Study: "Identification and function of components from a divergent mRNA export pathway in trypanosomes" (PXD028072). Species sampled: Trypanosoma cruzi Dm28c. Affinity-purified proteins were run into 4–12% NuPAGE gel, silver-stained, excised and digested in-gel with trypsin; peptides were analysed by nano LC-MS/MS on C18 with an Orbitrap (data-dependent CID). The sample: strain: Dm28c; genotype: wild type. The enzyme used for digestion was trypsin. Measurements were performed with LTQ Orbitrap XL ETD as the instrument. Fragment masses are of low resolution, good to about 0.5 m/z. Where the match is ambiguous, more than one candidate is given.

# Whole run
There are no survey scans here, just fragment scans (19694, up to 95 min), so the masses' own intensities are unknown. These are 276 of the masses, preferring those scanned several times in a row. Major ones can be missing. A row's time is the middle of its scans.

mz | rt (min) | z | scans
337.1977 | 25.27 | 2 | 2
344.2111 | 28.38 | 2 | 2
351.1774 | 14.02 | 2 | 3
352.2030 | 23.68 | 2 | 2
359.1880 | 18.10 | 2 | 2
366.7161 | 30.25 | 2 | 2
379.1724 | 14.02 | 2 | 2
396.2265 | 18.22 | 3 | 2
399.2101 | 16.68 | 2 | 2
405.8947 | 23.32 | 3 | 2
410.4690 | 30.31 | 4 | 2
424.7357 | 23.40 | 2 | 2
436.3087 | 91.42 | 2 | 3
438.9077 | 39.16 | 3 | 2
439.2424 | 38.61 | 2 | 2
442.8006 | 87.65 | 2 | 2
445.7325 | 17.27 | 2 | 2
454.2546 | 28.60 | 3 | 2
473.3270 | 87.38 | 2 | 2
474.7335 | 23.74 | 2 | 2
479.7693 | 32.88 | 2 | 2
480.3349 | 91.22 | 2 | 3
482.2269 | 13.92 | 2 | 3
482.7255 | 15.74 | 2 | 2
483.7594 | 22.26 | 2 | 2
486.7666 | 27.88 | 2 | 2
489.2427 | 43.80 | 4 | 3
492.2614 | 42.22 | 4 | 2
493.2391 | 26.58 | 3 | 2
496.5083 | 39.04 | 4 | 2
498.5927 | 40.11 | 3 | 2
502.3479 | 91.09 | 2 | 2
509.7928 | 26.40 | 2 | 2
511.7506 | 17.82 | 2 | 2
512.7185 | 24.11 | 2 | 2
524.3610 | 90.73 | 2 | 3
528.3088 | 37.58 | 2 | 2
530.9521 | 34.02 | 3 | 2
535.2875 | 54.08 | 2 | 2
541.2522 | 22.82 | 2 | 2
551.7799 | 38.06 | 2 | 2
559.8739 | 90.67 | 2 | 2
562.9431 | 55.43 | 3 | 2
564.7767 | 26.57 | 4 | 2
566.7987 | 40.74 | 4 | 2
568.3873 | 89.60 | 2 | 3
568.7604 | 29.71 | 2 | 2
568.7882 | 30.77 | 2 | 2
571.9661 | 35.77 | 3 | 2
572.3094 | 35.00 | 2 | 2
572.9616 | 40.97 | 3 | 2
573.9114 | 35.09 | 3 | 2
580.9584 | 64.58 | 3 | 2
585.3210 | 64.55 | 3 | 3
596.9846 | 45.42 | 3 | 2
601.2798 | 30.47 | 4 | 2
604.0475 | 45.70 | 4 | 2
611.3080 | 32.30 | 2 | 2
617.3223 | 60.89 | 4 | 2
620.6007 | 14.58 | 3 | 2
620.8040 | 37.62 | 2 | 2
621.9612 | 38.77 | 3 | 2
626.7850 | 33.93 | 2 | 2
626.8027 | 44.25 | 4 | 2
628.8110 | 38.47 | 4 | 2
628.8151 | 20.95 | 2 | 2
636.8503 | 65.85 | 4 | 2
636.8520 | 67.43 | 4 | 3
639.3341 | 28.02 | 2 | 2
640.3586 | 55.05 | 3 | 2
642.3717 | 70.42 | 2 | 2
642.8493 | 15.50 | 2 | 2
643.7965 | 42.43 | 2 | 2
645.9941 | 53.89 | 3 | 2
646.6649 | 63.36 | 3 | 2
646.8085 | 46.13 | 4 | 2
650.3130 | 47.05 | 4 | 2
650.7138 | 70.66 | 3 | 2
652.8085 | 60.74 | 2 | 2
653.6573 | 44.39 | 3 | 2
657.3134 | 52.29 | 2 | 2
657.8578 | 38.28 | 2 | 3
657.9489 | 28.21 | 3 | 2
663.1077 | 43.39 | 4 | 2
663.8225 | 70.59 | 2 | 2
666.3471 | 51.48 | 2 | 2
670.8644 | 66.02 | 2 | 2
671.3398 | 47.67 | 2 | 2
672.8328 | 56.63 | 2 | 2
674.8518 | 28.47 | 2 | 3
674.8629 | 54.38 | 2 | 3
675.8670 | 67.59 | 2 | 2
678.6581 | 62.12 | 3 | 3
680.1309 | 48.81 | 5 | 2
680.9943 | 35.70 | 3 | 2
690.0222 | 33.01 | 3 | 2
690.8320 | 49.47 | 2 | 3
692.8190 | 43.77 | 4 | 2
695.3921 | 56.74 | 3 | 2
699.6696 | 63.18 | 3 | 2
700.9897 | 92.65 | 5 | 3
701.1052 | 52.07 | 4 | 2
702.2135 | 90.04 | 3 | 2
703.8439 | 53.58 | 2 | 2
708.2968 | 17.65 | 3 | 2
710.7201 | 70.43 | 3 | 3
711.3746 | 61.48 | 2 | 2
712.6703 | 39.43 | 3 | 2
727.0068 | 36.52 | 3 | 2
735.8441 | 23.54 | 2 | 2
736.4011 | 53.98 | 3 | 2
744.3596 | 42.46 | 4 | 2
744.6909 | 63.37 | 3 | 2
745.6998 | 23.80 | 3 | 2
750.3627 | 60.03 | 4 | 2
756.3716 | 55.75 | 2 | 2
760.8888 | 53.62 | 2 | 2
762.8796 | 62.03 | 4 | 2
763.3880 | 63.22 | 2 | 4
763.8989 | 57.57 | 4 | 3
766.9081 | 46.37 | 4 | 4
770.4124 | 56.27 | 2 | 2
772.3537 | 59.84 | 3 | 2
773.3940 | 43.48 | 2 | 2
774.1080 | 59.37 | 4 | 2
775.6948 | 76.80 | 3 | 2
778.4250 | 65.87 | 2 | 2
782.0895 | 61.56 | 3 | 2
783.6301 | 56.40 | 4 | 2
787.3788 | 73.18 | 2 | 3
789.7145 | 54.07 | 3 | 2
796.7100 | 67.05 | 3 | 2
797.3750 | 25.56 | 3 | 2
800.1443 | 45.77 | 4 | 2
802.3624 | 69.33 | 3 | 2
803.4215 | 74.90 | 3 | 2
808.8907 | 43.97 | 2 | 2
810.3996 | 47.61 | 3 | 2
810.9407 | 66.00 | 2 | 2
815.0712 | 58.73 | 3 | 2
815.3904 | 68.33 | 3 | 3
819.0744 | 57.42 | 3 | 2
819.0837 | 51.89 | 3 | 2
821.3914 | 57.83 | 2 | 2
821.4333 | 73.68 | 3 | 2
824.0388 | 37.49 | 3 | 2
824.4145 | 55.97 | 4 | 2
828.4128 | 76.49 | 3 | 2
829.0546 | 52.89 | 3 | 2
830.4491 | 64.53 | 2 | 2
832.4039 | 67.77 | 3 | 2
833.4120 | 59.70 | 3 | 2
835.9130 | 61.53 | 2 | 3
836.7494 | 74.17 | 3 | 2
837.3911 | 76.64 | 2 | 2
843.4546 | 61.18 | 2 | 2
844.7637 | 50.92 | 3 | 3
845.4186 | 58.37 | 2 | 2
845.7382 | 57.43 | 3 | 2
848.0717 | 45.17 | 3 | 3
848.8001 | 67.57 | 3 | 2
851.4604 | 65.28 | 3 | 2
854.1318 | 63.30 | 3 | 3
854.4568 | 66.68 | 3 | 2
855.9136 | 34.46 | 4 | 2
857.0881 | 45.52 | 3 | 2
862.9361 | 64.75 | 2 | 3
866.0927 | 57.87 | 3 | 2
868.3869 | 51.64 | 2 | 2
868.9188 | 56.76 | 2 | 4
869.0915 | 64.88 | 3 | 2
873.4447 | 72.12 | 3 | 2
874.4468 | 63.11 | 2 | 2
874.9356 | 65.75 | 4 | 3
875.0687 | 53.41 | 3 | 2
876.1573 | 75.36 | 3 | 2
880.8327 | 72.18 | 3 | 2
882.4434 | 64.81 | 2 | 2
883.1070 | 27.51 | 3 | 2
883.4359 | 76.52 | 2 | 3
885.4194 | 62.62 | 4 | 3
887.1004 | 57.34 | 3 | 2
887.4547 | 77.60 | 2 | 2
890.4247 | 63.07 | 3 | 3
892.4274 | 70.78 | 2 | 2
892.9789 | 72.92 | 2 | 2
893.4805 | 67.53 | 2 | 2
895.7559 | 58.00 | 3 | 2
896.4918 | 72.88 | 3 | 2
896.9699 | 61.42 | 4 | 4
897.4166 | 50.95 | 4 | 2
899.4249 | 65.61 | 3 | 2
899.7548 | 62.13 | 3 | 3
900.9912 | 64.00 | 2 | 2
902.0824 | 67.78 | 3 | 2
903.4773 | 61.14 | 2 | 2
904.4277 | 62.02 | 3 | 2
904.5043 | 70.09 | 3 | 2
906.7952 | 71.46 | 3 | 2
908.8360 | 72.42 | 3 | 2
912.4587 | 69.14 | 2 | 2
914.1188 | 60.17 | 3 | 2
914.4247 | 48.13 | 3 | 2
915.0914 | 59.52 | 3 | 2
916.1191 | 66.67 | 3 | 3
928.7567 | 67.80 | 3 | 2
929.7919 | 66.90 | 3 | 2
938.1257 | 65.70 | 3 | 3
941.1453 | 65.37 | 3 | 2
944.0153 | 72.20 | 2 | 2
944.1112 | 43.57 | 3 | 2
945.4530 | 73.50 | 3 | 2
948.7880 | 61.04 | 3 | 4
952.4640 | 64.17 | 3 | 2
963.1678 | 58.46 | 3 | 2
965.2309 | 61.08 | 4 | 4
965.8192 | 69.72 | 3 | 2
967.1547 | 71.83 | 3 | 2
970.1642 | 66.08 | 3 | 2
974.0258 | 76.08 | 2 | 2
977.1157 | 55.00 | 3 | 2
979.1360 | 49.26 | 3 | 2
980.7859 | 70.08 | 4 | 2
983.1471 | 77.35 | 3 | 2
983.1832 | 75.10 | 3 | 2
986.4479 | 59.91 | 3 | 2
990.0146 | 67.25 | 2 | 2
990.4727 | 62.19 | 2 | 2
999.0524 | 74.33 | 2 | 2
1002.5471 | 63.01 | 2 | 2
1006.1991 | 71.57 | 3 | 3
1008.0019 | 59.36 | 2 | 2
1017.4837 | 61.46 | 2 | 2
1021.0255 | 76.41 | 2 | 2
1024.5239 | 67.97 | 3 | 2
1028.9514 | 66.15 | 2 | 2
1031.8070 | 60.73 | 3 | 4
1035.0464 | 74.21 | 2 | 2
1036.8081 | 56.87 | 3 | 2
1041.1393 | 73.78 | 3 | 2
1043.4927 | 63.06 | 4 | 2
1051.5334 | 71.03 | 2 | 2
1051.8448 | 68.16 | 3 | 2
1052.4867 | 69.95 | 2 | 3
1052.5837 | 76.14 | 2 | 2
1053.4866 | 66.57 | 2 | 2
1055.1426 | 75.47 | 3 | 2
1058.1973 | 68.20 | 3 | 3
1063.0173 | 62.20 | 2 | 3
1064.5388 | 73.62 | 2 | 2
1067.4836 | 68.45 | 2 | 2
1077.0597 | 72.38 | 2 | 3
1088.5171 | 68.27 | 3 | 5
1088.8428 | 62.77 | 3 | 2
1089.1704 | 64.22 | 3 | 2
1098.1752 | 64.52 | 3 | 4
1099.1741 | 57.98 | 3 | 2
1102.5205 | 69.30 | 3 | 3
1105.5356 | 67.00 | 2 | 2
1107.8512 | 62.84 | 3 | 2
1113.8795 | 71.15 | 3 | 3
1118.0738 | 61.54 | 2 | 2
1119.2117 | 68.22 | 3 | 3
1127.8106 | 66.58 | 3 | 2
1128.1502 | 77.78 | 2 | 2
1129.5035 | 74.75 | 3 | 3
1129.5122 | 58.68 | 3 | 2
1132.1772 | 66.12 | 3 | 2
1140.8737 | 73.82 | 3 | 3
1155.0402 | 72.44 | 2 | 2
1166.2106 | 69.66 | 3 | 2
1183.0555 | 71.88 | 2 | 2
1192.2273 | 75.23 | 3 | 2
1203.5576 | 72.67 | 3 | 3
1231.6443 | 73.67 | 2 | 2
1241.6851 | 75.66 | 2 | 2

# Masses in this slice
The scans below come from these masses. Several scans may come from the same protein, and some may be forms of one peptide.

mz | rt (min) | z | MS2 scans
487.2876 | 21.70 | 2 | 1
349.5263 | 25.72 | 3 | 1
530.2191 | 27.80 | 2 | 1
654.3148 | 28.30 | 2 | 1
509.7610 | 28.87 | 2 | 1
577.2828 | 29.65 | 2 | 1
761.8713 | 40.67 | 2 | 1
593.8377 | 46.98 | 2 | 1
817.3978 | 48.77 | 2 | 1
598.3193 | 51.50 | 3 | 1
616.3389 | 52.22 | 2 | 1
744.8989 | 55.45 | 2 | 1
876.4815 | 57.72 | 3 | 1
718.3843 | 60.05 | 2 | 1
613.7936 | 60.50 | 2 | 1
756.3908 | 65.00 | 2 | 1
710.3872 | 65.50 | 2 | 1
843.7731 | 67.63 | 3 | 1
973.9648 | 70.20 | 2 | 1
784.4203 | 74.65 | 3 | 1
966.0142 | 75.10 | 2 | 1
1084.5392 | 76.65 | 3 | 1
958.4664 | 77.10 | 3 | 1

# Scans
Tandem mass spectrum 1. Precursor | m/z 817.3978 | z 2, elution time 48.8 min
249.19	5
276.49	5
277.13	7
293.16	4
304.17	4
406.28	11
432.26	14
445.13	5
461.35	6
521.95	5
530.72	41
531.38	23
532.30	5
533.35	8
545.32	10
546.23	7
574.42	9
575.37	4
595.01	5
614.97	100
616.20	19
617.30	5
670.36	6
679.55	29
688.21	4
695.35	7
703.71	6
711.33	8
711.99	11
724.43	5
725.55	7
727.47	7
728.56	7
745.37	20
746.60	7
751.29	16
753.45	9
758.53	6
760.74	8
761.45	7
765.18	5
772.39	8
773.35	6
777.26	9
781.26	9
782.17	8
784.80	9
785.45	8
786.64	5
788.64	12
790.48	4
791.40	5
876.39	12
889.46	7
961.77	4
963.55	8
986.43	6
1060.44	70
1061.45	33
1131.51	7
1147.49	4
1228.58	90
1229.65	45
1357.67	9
Putative peptide: IYEPAPSMEALQER (99%)
Source protein: Dynein heavy chain (TCDM_06634, V5AWC6)
Ions assigned:
249.19  a2
277.13  b2
304.17  y2
406.28  b3
432.26  y3
530.72  y9++
545.32  y4
574.42  b5
575.37  b5 M+1
614.97  y11++
670.36  y12-H2O++
679.55  y12++
727.47  y6-H2O
745.37  y6
876.39  y7
889.46  b8
963.55  y8
1060.44  y9
1061.45  y9 M+1
1131.51  y10
1228.58  y11
1229.65  y11 M+1
1357.67  y12

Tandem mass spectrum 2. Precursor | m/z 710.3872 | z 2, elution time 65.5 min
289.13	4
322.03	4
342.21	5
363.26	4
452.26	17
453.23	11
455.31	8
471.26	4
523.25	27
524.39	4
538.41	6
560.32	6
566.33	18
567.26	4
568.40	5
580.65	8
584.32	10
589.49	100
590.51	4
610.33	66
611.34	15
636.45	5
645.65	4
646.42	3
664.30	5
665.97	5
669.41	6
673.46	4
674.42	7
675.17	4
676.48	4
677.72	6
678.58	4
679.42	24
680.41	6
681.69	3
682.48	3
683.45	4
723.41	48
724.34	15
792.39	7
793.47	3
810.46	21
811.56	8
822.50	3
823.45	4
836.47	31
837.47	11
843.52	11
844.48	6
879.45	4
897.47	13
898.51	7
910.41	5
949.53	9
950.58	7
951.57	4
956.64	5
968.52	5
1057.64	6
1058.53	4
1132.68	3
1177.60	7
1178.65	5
Putative peptide: ELPMLLISAYNR (99%)
Source protein: Dynein heavy chain (TCDM_06634, V5AWC6)
Ions assigned:
289.13  y2
452.26  y3
471.26  b4
523.25  y4
524.39  y4 M+1
566.33  b5-H2O
567.26  b5-H2O M+1
584.32  b5
589.49  y10++
610.33  y5
611.34  y5 M+1
669.41  a6
679.42  b6-H2O
680.41  b6-H2O M+1
723.41  y6
724.34  y6 M+1
792.39  b7-H2O
793.47  b7-H2O M+1
810.46  b7
811.56  b7 M+1
836.47  y7
837.47  y7 M+1
879.45  b8-H2O
897.47  b8
898.51  b8 M+1
949.53  y8
968.52  b9
1177.60  y10
1178.65  y10 M+1

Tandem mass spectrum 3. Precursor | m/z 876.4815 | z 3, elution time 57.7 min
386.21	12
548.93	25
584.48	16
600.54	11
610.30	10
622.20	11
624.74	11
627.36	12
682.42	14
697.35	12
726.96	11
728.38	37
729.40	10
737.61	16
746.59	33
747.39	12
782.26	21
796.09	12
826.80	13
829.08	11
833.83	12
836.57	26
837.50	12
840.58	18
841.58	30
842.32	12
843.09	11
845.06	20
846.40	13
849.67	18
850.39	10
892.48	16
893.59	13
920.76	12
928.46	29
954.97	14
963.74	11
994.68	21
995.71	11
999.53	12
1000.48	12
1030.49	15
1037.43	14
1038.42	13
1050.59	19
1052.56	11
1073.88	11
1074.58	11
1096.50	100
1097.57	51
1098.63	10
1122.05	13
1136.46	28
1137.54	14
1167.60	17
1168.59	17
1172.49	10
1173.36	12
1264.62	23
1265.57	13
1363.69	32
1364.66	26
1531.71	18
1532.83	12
Putative peptide: (-17.03)-QATPTSAFLHVKPVAPASLTQLPNR (99%)
Source protein: Nucleoporin (TCDM_01956, V5DP62)
Ions assigned:
386.21  y3
548.93  y10++
584.48  y11++
610.30  y5-NH3
622.20  b7-H2O
627.36  y5
682.42  y13++
728.38  y6
729.40  y6 M+1
746.59  y14++
796.09  y15++
841.58  y7 or b17-H2O++
850.39  b17++
928.46  y8
994.68  y18++
999.53  y9
1037.43  b10
1073.88  y20++
1096.50  y10
1097.57  y10 M+1
1122.05  b22++
1136.46  b11
1137.54  b11 M+1
1167.60  y11
1172.49  y22++
1264.62  b12
1265.57  b12 M+1
1363.69  y13
1364.66  y13 M+1
1531.71  b15
1532.83  b15 M+1

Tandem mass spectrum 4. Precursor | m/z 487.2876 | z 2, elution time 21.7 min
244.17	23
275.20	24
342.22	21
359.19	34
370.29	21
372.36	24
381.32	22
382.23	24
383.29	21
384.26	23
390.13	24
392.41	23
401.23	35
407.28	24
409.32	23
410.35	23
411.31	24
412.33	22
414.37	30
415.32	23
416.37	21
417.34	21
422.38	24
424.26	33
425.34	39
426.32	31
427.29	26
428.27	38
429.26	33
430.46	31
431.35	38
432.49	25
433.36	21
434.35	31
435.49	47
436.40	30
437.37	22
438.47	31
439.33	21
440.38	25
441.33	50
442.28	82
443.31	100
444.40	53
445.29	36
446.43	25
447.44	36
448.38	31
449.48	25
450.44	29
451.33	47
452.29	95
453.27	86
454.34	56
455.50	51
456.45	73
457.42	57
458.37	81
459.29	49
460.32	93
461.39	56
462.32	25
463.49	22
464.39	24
Putative peptide: LTQQLDKK (35%)
Source protein: Dynein heavy chain (TCDM_06634, V5AWC6), if the peptide is right
Ions assigned:
275.20  y2
390.13  y3

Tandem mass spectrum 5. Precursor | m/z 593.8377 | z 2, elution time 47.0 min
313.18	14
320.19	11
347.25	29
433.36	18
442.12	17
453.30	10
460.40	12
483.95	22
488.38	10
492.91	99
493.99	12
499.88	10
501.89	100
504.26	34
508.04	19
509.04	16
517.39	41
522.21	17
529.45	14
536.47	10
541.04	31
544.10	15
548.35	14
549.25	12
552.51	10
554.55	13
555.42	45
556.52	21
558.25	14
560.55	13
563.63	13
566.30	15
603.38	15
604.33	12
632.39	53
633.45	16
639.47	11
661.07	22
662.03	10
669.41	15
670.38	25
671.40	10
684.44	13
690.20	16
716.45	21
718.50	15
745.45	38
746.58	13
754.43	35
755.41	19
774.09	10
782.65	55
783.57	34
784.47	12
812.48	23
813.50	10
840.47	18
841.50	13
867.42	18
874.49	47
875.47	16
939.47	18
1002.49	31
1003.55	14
Putative peptide: AIQELDGIVTK (99%)
Source protein: Dynein heavy chain (TCDM_06634, V5AWC6)
Ions assigned:
313.18  b3
347.25  y3
442.12  b4
460.40  y4
501.89  y9++
517.39  y5
555.42  b5
556.52  b5 M+1
632.39  y6
633.45  y6 M+1
670.38  b6
671.40  b6 M+1
745.45  y7
746.58  y7 M+1
840.47  b8
874.49  y8
875.47  y8 M+1
939.47  b9
1002.49  y9
1003.55  y9 M+1

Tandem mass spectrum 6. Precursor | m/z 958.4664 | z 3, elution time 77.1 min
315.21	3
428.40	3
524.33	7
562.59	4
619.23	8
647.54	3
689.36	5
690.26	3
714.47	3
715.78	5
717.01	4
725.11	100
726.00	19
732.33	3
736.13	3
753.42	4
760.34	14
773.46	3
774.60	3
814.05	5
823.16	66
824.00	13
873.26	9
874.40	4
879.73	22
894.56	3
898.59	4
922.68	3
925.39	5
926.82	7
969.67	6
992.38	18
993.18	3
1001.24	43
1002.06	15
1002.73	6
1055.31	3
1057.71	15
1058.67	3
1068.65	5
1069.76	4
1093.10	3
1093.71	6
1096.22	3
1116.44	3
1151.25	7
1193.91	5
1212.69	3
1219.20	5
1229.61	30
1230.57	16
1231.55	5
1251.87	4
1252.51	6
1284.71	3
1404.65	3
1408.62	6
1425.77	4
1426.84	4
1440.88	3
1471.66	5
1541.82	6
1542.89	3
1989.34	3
Putative peptide: (-17.03)-QFIDSDAIENLPVPDINEKLDSFDR (99%)
Source protein: Dynein heavy chain (TCDM_06634, V5AWC6)
Ions assigned:
524.33  y4
689.36  b6
690.26  b6 M+1
725.11  y12++
732.33  a7
760.34  b7
774.60  y13++
814.05  y14-H2O++
823.16  y14++
879.73  y15++
1001.24  y17++
1057.71  y18++
1093.10  y19++
1116.44  b10
1219.20  b22++
1229.61  b11
1230.57  b11 M+1
1251.87  y22++
1425.77  b13
1426.84  b13 M+1

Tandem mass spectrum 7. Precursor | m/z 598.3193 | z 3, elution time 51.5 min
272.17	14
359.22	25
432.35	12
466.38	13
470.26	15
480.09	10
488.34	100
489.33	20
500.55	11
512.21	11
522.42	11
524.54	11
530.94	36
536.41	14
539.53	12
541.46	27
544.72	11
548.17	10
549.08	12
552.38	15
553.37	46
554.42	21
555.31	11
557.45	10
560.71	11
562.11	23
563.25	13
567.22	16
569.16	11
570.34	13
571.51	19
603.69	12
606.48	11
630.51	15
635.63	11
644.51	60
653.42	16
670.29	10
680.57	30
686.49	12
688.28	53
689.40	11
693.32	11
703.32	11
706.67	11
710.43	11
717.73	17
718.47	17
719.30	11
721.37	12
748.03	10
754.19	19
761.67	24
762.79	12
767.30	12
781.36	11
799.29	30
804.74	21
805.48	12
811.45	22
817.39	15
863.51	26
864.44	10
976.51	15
Putative peptide: LHLLEEQLETVESPR (99%)
Source protein: Dynein heavy chain (TCDM_06634, V5AWC6)
Ions assigned:
272.17  y2
359.22  y3
432.35  b7++
470.26  y4-H2O
488.34  y4
489.33  y4 M+1
553.37  b9++
570.34  y5-NH3
606.48  b5
644.51  b11-H2O++
653.42  b11++
688.28  y6
689.40  y6 M+1
761.67  b13++
817.39  y7
863.51  b7
864.44  b7 M+1
976.51  b8

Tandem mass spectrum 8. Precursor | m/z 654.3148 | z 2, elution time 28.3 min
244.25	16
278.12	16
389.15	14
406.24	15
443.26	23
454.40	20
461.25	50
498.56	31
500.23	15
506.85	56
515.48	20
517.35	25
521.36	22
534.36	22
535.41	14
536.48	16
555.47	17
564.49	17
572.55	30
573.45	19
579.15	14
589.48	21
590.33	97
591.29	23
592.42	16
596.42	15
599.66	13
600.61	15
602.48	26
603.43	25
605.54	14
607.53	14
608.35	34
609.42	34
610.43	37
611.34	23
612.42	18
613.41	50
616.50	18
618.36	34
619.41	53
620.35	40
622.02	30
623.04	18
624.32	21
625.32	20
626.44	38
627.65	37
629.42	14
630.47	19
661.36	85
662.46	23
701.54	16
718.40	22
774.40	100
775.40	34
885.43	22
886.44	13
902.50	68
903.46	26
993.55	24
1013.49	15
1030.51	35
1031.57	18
Putative peptide: YNQQLAEENAK (99%)
Source protein: Dynein heavy chain (TCDM_06634, V5AWC6)
Ions assigned:
278.12  b2
389.15  b3-NH3
406.24  b3
443.26  y4-H2O
461.25  y4
534.36  b4
590.33  y5
591.29  y5 M+1
629.42  b5-H2O
661.36  y6
662.46  y6 M+1
718.40  b6
774.40  y7
775.40  y7 M+1
885.43  y8-NH3
886.44  y8-NH3 M+1
902.50  y8
903.46  y8 M+1
1013.49  y9-NH3
1030.51  y9
1031.57  y9 M+1

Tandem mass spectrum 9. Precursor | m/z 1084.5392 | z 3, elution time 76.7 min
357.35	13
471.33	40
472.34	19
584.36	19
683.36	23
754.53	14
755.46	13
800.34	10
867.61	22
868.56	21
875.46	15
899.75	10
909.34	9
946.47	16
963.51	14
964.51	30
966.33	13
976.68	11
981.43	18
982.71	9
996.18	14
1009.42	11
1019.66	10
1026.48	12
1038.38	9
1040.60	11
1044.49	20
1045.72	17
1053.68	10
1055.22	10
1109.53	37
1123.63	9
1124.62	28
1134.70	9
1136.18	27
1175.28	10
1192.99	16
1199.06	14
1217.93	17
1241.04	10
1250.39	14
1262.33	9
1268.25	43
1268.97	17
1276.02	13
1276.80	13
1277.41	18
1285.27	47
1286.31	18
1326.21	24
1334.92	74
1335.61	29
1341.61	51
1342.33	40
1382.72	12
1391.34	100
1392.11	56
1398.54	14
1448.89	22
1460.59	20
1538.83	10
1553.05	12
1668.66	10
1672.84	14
Putative peptide: GANTLIFTYQPDSNDSESTEDVLAVINPLK (90%)
Source protein: Dynein heavy chain (TCDM_06634, V5AWC6)
Ions assigned:
357.35  y3
471.33  y4
584.36  y5
683.36  y6
754.53  y7
800.34  b8-H2O
867.61  y8
963.51  b9-H2O
964.51  b9-NH3
966.33  y18++ or y9
981.43  b9
1109.53  b10
1134.70  b21-H2O++
1136.18  y21++
1192.99  b22++
1217.93  y22++
1268.25  y23++
1276.02  b24-H2O++
1285.27  b24++
1334.92  b25++
1341.61  y24++
1391.34  b26++
1398.54  y25++ or y13

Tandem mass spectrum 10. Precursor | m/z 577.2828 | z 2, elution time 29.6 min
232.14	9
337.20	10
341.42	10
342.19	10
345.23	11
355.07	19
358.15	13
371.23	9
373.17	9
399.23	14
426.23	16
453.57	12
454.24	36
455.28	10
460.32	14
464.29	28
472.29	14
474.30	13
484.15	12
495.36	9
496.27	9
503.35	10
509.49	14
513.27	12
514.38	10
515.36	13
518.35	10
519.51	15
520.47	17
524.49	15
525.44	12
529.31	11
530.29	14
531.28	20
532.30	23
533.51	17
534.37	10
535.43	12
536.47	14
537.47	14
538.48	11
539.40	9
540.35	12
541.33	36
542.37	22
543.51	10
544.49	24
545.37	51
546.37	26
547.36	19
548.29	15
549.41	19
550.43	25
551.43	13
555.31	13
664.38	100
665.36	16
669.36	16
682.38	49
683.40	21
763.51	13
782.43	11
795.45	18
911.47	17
Putative peptide: ESSSVSLSTEK (65%)
Source protein: Nucleoporin (TCDM_01956, V5DP62), if the peptide is right
Ions assigned:
373.17  b4-H2O
464.29  y4
472.29  b5-H2O
664.38  y6
665.36  y6 M+1
763.51  y7

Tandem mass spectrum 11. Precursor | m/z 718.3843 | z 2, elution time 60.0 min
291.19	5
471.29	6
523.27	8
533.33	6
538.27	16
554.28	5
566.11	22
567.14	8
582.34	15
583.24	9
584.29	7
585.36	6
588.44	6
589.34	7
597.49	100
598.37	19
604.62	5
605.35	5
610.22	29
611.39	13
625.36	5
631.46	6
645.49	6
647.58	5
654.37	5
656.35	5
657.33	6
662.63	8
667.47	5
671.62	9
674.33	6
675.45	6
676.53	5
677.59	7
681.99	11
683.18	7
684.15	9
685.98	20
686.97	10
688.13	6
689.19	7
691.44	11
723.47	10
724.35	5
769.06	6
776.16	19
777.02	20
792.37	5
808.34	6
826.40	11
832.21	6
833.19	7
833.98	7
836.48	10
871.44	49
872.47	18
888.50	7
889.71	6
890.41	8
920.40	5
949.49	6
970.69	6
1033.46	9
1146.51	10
Relative to scan 2, this peptide measures about 15.99 Da heavier. The peaks in common include that scan's y4, y5, y6, y7 and y8. Shifted by that mass, divided by the ion's charge: that scan's b7 to 826.40, y10++ to 597.49.
Putative peptide: ELPM(+15.99)LLISAYNR (99%)
Source protein: Dynein heavy chain (TCDM_06634, V5AWC6)
Ions assigned:
523.27  y4
582.34  b5-H2O
597.49  y10++
610.22  y5
611.39  y5 M+1
723.47  y6
724.35  y6 M+1
808.34  b7-H2O
826.40  b7
836.48  y7
949.49  y8

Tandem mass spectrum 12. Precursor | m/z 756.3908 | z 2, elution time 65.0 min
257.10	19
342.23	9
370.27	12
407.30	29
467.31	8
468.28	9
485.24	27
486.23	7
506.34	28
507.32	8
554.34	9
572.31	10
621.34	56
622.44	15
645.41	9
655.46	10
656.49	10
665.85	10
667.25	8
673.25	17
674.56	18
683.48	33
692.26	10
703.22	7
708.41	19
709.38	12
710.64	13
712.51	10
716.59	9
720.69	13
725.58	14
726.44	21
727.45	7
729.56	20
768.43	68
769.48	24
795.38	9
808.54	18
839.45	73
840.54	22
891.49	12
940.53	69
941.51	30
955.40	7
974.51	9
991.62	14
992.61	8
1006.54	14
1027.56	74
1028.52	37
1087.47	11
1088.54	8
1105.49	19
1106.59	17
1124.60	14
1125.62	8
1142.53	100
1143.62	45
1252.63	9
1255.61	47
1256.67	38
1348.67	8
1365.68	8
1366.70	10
Putative peptide: AGQLDSTAFDVFLK (99%)
Source protein: Dynein heavy chain (TCDM_06634, V5AWC6)
Ions assigned:
257.10  b3
342.23  a4
370.27  b4
407.30  y3
467.31  b5-H2O
468.28  b5-NH3
485.24  b5
486.23  b5 M+1
506.34  y4
507.32  y4 M+1
554.34  b6-H2O
572.31  b6
621.34  y5
622.44  y5 M+1
673.25  b7
692.26  y12++
768.43  y6
769.48  y6 M+1
839.45  y7
840.54  y7 M+1
891.49  b9
940.53  y8
941.51  y8 M+1
1006.54  b10
1027.56  y9
1028.52  y9 M+1
1087.47  b11-H2O
1105.49  b11
1106.59  b11 M+1
1142.53  y10
1143.62  y10 M+1
1252.63  b12
1255.61  y11
1256.67  y11 M+1
1348.67  b13-NH3
1365.68  b13
1366.70  y12-NH3

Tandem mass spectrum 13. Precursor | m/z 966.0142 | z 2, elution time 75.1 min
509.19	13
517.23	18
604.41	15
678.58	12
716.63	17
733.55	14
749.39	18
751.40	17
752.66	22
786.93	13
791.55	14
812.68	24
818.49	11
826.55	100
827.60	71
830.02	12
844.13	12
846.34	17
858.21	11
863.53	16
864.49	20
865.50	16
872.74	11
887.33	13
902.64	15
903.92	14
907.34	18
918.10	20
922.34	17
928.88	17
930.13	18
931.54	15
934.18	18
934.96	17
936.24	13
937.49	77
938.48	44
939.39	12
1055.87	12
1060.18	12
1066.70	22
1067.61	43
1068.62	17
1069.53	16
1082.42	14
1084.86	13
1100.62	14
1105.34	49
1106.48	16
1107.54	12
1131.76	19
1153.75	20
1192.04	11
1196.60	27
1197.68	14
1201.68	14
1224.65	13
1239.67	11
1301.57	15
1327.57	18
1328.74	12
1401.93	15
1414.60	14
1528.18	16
Putative peptide: ILDDFMELQPVIQELK (90%)
Source protein: Dynein heavy chain (TCDM_06634, V5AWC6)
Ions assigned:
517.23  y4
604.41  b5
826.55  y7
846.34  b7-H2O
864.49  b7
937.49  y8-NH3
938.48  y8-NH3 M+1
1067.61  y9
1068.62  y9 M+1
1105.34  b9
1106.48  b9 M+1
1196.60  y10
1197.68  y10 M+1
1301.57  b11
1327.57  y11
1328.74  y11 M+1
1414.60  b12

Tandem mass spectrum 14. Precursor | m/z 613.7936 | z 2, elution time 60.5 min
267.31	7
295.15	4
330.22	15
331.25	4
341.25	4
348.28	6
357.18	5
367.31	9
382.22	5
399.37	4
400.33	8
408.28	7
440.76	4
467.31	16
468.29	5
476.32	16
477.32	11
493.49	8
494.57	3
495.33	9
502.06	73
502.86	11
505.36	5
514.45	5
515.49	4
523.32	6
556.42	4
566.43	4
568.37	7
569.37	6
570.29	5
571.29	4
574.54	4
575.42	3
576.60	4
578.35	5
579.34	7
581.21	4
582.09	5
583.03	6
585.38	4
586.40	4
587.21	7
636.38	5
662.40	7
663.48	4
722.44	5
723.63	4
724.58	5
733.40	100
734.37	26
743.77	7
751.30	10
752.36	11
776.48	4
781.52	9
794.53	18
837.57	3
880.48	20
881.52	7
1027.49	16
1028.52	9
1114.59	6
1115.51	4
Putative peptide: (-17.03)-QLPENWSVDR (95%)
Source protein: Dynein heavy chain (TCDM_06634, V5AWC6)
Ions assigned:
476.32  y4
502.06  y8++
662.40  y5
733.40  b6-H2O
751.30  b6
776.48  y6

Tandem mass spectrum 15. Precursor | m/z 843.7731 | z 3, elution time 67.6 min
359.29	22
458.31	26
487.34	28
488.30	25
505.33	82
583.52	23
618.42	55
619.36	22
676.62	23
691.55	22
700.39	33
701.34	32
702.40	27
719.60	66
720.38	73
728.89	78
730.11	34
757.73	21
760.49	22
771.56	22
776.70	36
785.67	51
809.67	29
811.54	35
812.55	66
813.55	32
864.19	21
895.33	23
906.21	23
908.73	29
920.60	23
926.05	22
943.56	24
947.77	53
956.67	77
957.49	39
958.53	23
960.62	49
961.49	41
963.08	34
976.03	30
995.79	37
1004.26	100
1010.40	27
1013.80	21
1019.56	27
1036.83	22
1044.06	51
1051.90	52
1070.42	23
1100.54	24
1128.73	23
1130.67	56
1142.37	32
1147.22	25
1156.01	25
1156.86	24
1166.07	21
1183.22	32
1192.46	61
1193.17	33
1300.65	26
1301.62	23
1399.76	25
Putative peptide: QLSESQGNLIDDVGLIQTLQETK (90%)
Source protein: Dynein heavy chain (TCDM_06634, V5AWC6)
Ions assigned:
359.29  y3-H2O
458.31  b4
487.34  y4-H2O
505.33  y4
618.42  y5
619.36  y5 M+1
691.55  b13-H2O++
700.39  b13++
719.60  y6
728.89  b14++
785.67  b15++
906.21  b17++
943.56  y8-NH3
947.77  b18-H2O++
956.67  b18++
960.62  y8
1004.26  b19-H2O++
1036.83  y19++
1130.67  y10
1183.22  b22-H2O++
1192.46  b22++
1300.65  b12
1301.62  b12 M+1
1399.76  b13

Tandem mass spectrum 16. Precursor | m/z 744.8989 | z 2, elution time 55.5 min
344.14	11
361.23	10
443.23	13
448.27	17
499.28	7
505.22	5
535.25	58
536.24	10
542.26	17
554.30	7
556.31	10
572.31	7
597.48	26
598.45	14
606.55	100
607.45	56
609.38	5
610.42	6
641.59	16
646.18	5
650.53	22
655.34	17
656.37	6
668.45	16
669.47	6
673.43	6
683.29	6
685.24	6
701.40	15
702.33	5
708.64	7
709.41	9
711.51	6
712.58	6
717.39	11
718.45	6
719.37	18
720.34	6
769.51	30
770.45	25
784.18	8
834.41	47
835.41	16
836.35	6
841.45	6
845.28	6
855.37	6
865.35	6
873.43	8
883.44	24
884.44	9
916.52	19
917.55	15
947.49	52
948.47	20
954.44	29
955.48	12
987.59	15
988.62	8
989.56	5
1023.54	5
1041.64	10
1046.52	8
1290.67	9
Putative peptide: VVDEVIDIASSSVR (99%)
Source protein: Dynein heavy chain (TCDM_06634, V5AWC6)
Ions assigned:
344.14  y3-NH3
361.23  y3
443.23  b4
448.27  y4
535.25  y5
536.24  y5 M+1
542.26  b5
655.34  b6
656.37  b6 M+1
701.40  y7-H2O
719.37  y7
720.34  y7 M+1
834.41  y8
835.41  y8 M+1
855.37  a8
865.35  b8-H2O
883.44  b8
884.44  b8 M+1
947.49  y9
948.47  y9 M+1
954.44  b9
955.48  b9 M+1
1023.54  b10-H2O
1041.64  b10
1046.52  y10
1290.67  y12

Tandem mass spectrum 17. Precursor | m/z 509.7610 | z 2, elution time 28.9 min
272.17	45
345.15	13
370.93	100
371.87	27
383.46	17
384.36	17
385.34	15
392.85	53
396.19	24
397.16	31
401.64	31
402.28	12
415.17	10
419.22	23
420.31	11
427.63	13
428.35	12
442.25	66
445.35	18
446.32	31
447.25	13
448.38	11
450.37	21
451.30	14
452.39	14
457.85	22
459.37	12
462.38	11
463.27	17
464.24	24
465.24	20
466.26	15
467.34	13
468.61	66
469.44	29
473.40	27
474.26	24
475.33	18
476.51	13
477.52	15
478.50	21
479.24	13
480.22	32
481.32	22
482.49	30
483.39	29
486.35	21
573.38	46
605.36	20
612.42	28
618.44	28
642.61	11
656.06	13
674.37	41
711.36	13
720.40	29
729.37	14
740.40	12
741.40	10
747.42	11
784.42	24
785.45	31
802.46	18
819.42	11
Putative peptide: TDQTSTLPR (98%)
Source protein: Nucleoporin (TCDM_01956, V5DP62)
Ions assigned:
272.17  y2
345.15  b3
401.64  y7++
446.32  b4
486.35  y4
573.38  y5
674.37  y6
729.37  b7-H2O
747.42  b7
802.46  y7

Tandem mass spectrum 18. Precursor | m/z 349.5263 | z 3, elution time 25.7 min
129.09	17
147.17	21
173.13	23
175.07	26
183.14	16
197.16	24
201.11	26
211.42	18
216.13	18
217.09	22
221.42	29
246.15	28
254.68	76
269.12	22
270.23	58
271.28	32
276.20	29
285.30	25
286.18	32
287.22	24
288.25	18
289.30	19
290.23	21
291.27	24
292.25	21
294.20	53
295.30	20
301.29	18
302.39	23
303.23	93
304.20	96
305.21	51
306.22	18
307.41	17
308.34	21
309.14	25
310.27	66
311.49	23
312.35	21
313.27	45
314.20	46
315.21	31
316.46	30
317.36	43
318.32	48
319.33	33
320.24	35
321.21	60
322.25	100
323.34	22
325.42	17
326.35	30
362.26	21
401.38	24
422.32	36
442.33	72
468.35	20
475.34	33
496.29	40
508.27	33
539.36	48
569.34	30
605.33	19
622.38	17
Putative peptide: YKTDPPVAR (99%)
Source protein: Dynein heavy chain (TCDM_06634, V5AWC6)
Ions assigned:
175.07  y1
197.16  b3++
246.15  y2
254.68  b4++
270.23  y5++
303.23  b5++
401.38  b7++
442.33  y4 or y8++
508.27  b4
539.36  y5
605.33  b5

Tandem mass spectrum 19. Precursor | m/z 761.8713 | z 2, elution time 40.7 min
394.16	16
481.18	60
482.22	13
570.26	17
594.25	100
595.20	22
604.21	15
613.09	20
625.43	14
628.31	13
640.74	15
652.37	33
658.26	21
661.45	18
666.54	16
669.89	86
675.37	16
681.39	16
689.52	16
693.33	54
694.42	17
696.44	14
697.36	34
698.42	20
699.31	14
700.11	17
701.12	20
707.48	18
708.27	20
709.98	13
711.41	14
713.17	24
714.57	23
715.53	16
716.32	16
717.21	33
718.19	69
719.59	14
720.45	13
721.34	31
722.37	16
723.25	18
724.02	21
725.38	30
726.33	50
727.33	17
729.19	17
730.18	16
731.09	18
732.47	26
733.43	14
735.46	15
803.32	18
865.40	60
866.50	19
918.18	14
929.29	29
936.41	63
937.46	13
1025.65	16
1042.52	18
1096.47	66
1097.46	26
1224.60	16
Putative peptide: AINQC(+57.02)ATAVLSC(+57.02)SK (99%)
Source protein: Dynein heavy chain (TCDM_06634, V5AWC6)
Ions assigned:
394.16  y3
481.18  y4
482.22  y4 M+1
570.26  b5-NH3
594.25  y5
595.20  y5 M+1
658.26  b6
669.89  y12++
693.33  y6
694.42  y6 M+1
726.33  y13++
865.40  y8
866.50  y8 M+1
936.41  y9
937.46  y9 M+1
1042.52  b10
1096.47  y10
1097.46  y10 M+1
1224.60  y11

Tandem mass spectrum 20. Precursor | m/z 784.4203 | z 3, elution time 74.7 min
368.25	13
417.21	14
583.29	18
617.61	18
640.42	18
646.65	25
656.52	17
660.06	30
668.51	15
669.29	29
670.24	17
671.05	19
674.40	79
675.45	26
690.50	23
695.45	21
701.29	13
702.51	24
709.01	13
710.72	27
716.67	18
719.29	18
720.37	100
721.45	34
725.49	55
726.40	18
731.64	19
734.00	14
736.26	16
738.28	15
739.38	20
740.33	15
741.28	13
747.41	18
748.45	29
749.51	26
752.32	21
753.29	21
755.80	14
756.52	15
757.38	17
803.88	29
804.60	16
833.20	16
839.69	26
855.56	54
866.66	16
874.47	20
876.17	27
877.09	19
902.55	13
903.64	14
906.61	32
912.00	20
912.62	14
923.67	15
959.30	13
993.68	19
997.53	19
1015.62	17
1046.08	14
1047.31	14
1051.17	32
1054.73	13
Putative peptide: ASVTELSTLLGNTNYLGSIIER (90%)
Source protein: Dynein heavy chain (TCDM_06634, V5AWC6)
Ions assigned:
417.21  y3
583.29  b6-H2O or y10++
640.42  y11++
674.40  y6
675.45  y6 M+1
701.29  b14++
725.49  y13++
839.69  b16++
876.17  y16++
902.55  b9
997.53  b10-H2O or y18++
1015.62  b10

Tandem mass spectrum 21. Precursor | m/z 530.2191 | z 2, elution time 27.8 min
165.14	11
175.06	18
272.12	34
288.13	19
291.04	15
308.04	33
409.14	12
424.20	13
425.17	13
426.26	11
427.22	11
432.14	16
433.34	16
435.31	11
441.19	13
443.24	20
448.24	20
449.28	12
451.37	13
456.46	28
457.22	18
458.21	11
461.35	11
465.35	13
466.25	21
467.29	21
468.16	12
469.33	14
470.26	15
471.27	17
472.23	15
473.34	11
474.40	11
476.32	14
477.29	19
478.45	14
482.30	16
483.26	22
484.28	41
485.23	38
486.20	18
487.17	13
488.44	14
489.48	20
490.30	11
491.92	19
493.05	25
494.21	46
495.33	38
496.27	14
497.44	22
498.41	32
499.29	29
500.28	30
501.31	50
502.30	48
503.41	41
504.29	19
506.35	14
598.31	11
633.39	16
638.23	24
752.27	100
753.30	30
Putative peptide: FC(+57.02)NDNYAR (70%)
Source protein: Dynein heavy chain (TCDM_06634, V5AWC6), if the peptide is right
Ions assigned:
175.06  y1
308.04  b2
409.14  y3
638.23  y5
752.27  y6
753.30  y6 M+1

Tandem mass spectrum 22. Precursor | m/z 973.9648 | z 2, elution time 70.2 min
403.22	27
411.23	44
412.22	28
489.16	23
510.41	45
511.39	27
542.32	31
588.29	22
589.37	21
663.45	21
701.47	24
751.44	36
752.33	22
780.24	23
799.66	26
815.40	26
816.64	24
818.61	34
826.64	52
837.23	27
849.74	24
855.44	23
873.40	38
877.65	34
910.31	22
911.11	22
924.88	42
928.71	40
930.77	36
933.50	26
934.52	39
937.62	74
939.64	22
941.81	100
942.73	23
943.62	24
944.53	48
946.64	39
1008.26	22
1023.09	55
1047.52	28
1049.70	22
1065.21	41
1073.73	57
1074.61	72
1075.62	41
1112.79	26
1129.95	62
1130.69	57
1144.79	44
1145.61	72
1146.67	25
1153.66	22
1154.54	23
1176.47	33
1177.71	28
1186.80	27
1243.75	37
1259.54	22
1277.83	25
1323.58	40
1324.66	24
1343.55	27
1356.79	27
Putative peptide: MEFSSGYAIPLFDDINK (90%)
Source protein: Dynein heavy chain (TCDM_06634, V5AWC6)
Ions assigned:
489.16  y4
751.44  y6
752.33  y6 M+1
855.44  b8-H2O
873.40  b8
1074.61  y9
1075.62  y9 M+1
1145.61  y10
1146.67  y10 M+1
1343.55  b12

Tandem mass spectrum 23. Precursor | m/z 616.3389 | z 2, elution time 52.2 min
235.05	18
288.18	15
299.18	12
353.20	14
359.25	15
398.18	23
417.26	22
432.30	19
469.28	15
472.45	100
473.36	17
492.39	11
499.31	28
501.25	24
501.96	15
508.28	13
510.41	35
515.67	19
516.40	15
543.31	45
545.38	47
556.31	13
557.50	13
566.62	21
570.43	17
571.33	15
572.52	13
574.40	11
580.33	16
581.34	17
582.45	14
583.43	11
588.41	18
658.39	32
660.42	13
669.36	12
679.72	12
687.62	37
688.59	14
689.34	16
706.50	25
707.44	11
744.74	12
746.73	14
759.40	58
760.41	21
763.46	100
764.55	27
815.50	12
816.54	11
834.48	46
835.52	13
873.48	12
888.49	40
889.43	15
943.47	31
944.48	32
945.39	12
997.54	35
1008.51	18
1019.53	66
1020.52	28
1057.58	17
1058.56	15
Putative peptide: VLMETLQEIR (99%)
Source protein: Dynein heavy chain (TCDM_06634, V5AWC6)
Ions assigned:
288.18  y2
417.26  y3
510.41  y8++
545.38  y4
556.31  b5-H2O
574.40  b5
658.39  y5
669.36  b6-H2O
759.40  y6
760.41  y6 M+1
815.50  b7
888.49  y7
889.43  y7 M+1
944.48  b8
945.39  b8 M+1
1019.53  y8
1020.52  y8 M+1
1057.58  b9

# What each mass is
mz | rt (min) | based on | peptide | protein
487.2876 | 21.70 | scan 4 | LTQQLDKK (only a guess) | Dynein heavy chain (V5AWC6), if the peptide is right
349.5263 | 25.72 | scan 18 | YKTDPPVAR | Dynein heavy chain (V5AWC6)
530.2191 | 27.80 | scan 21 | FC(+57.02)NDNYAR (uncertain) | Dynein heavy chain (V5AWC6), if the peptide is right
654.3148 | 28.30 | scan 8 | YNQQLAEENAK | Dynein heavy chain (V5AWC6)
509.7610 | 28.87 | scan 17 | TDQTSTLPR | Nucleoporin (V5DP62)
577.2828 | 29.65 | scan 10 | ESSSVSLSTEK (uncertain) | Nucleoporin (V5DP62), if the peptide is right
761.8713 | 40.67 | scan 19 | AINQC(+57.02)ATAVLSC(+57.02)SK | Dynein heavy chain (V5AWC6)
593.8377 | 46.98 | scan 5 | AIQELDGIVTK | Dynein heavy chain (V5AWC6)
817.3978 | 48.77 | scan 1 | IYEPAPSMEALQER | Dynein heavy chain (V5AWC6)
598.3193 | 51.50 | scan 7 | LHLLEEQLETVESPR | Dynein heavy chain (V5AWC6)
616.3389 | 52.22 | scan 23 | VLMETLQEIR | Dynein heavy chain (V5AWC6)
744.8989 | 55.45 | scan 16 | VVDEVIDIASSSVR | Dynein heavy chain (V5AWC6)
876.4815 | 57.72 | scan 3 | (-17.03)-QATPTSAFLHVKPVAPASLTQLPNR | Nucleoporin (V5DP62)
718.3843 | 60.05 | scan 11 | ELPM(+15.99)LLISAYNR | Dynein heavy chain (V5AWC6)
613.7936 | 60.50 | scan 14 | (-17.03)-QLPENWSVDR | Dynein heavy chain (V5AWC6)
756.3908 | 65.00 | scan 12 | AGQLDSTAFDVFLK | Dynein heavy chain (V5AWC6)
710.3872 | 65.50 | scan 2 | ELPMLLISAYNR | Dynein heavy chain (V5AWC6)
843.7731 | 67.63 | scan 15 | QLSESQGNLIDDVGLIQTLQETK | Dynein heavy chain (V5AWC6)
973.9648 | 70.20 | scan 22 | MEFSSGYAIPLFDDINK | Dynein heavy chain (V5AWC6)
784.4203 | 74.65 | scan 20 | ASVTELSTLLGNTNYLGSIIER | Dynein heavy chain (V5AWC6)
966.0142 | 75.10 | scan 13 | ILDDFMELQPVIQELK | Dynein heavy chain (V5AWC6)
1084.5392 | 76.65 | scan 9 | GANTLIFTYQPDSNDSESTEDVLAVINPLK | Dynein heavy chain (V5AWC6)
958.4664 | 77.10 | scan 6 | (-17.03)-QFIDSDAIENLPVPDINEKLDSFDR | Dynein heavy chain (V5AWC6)

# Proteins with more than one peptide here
- Scans 1, 2, 5, 6, 7, 8, 9, 11, 12, 13, 14, 15, 16, 18, 19, 20, 22 and 23: 17 peptides of Dynein heavy chain (TCDM_06634, V5AWC6). These scans cover residues 62-91, 268-282, 590-598, 796-806, 965-978, 1145-1154, 1362-1377, 1417-1430, 1703-1724, 2839-2852, 3410-3420, 3717-3739, 3857-3870, 3921-3945, 4266-4282, 4352-4361 and 4556-4567 of its 4635 residues. Scans 4 and 21 may belong here too.
- Scans 3 and 17: 2 peptides of Nucleoporin (TCDM_01956, V5DP62). These scans cover residues 516-549 of its 1165 residues. Scan 10 may belong here too.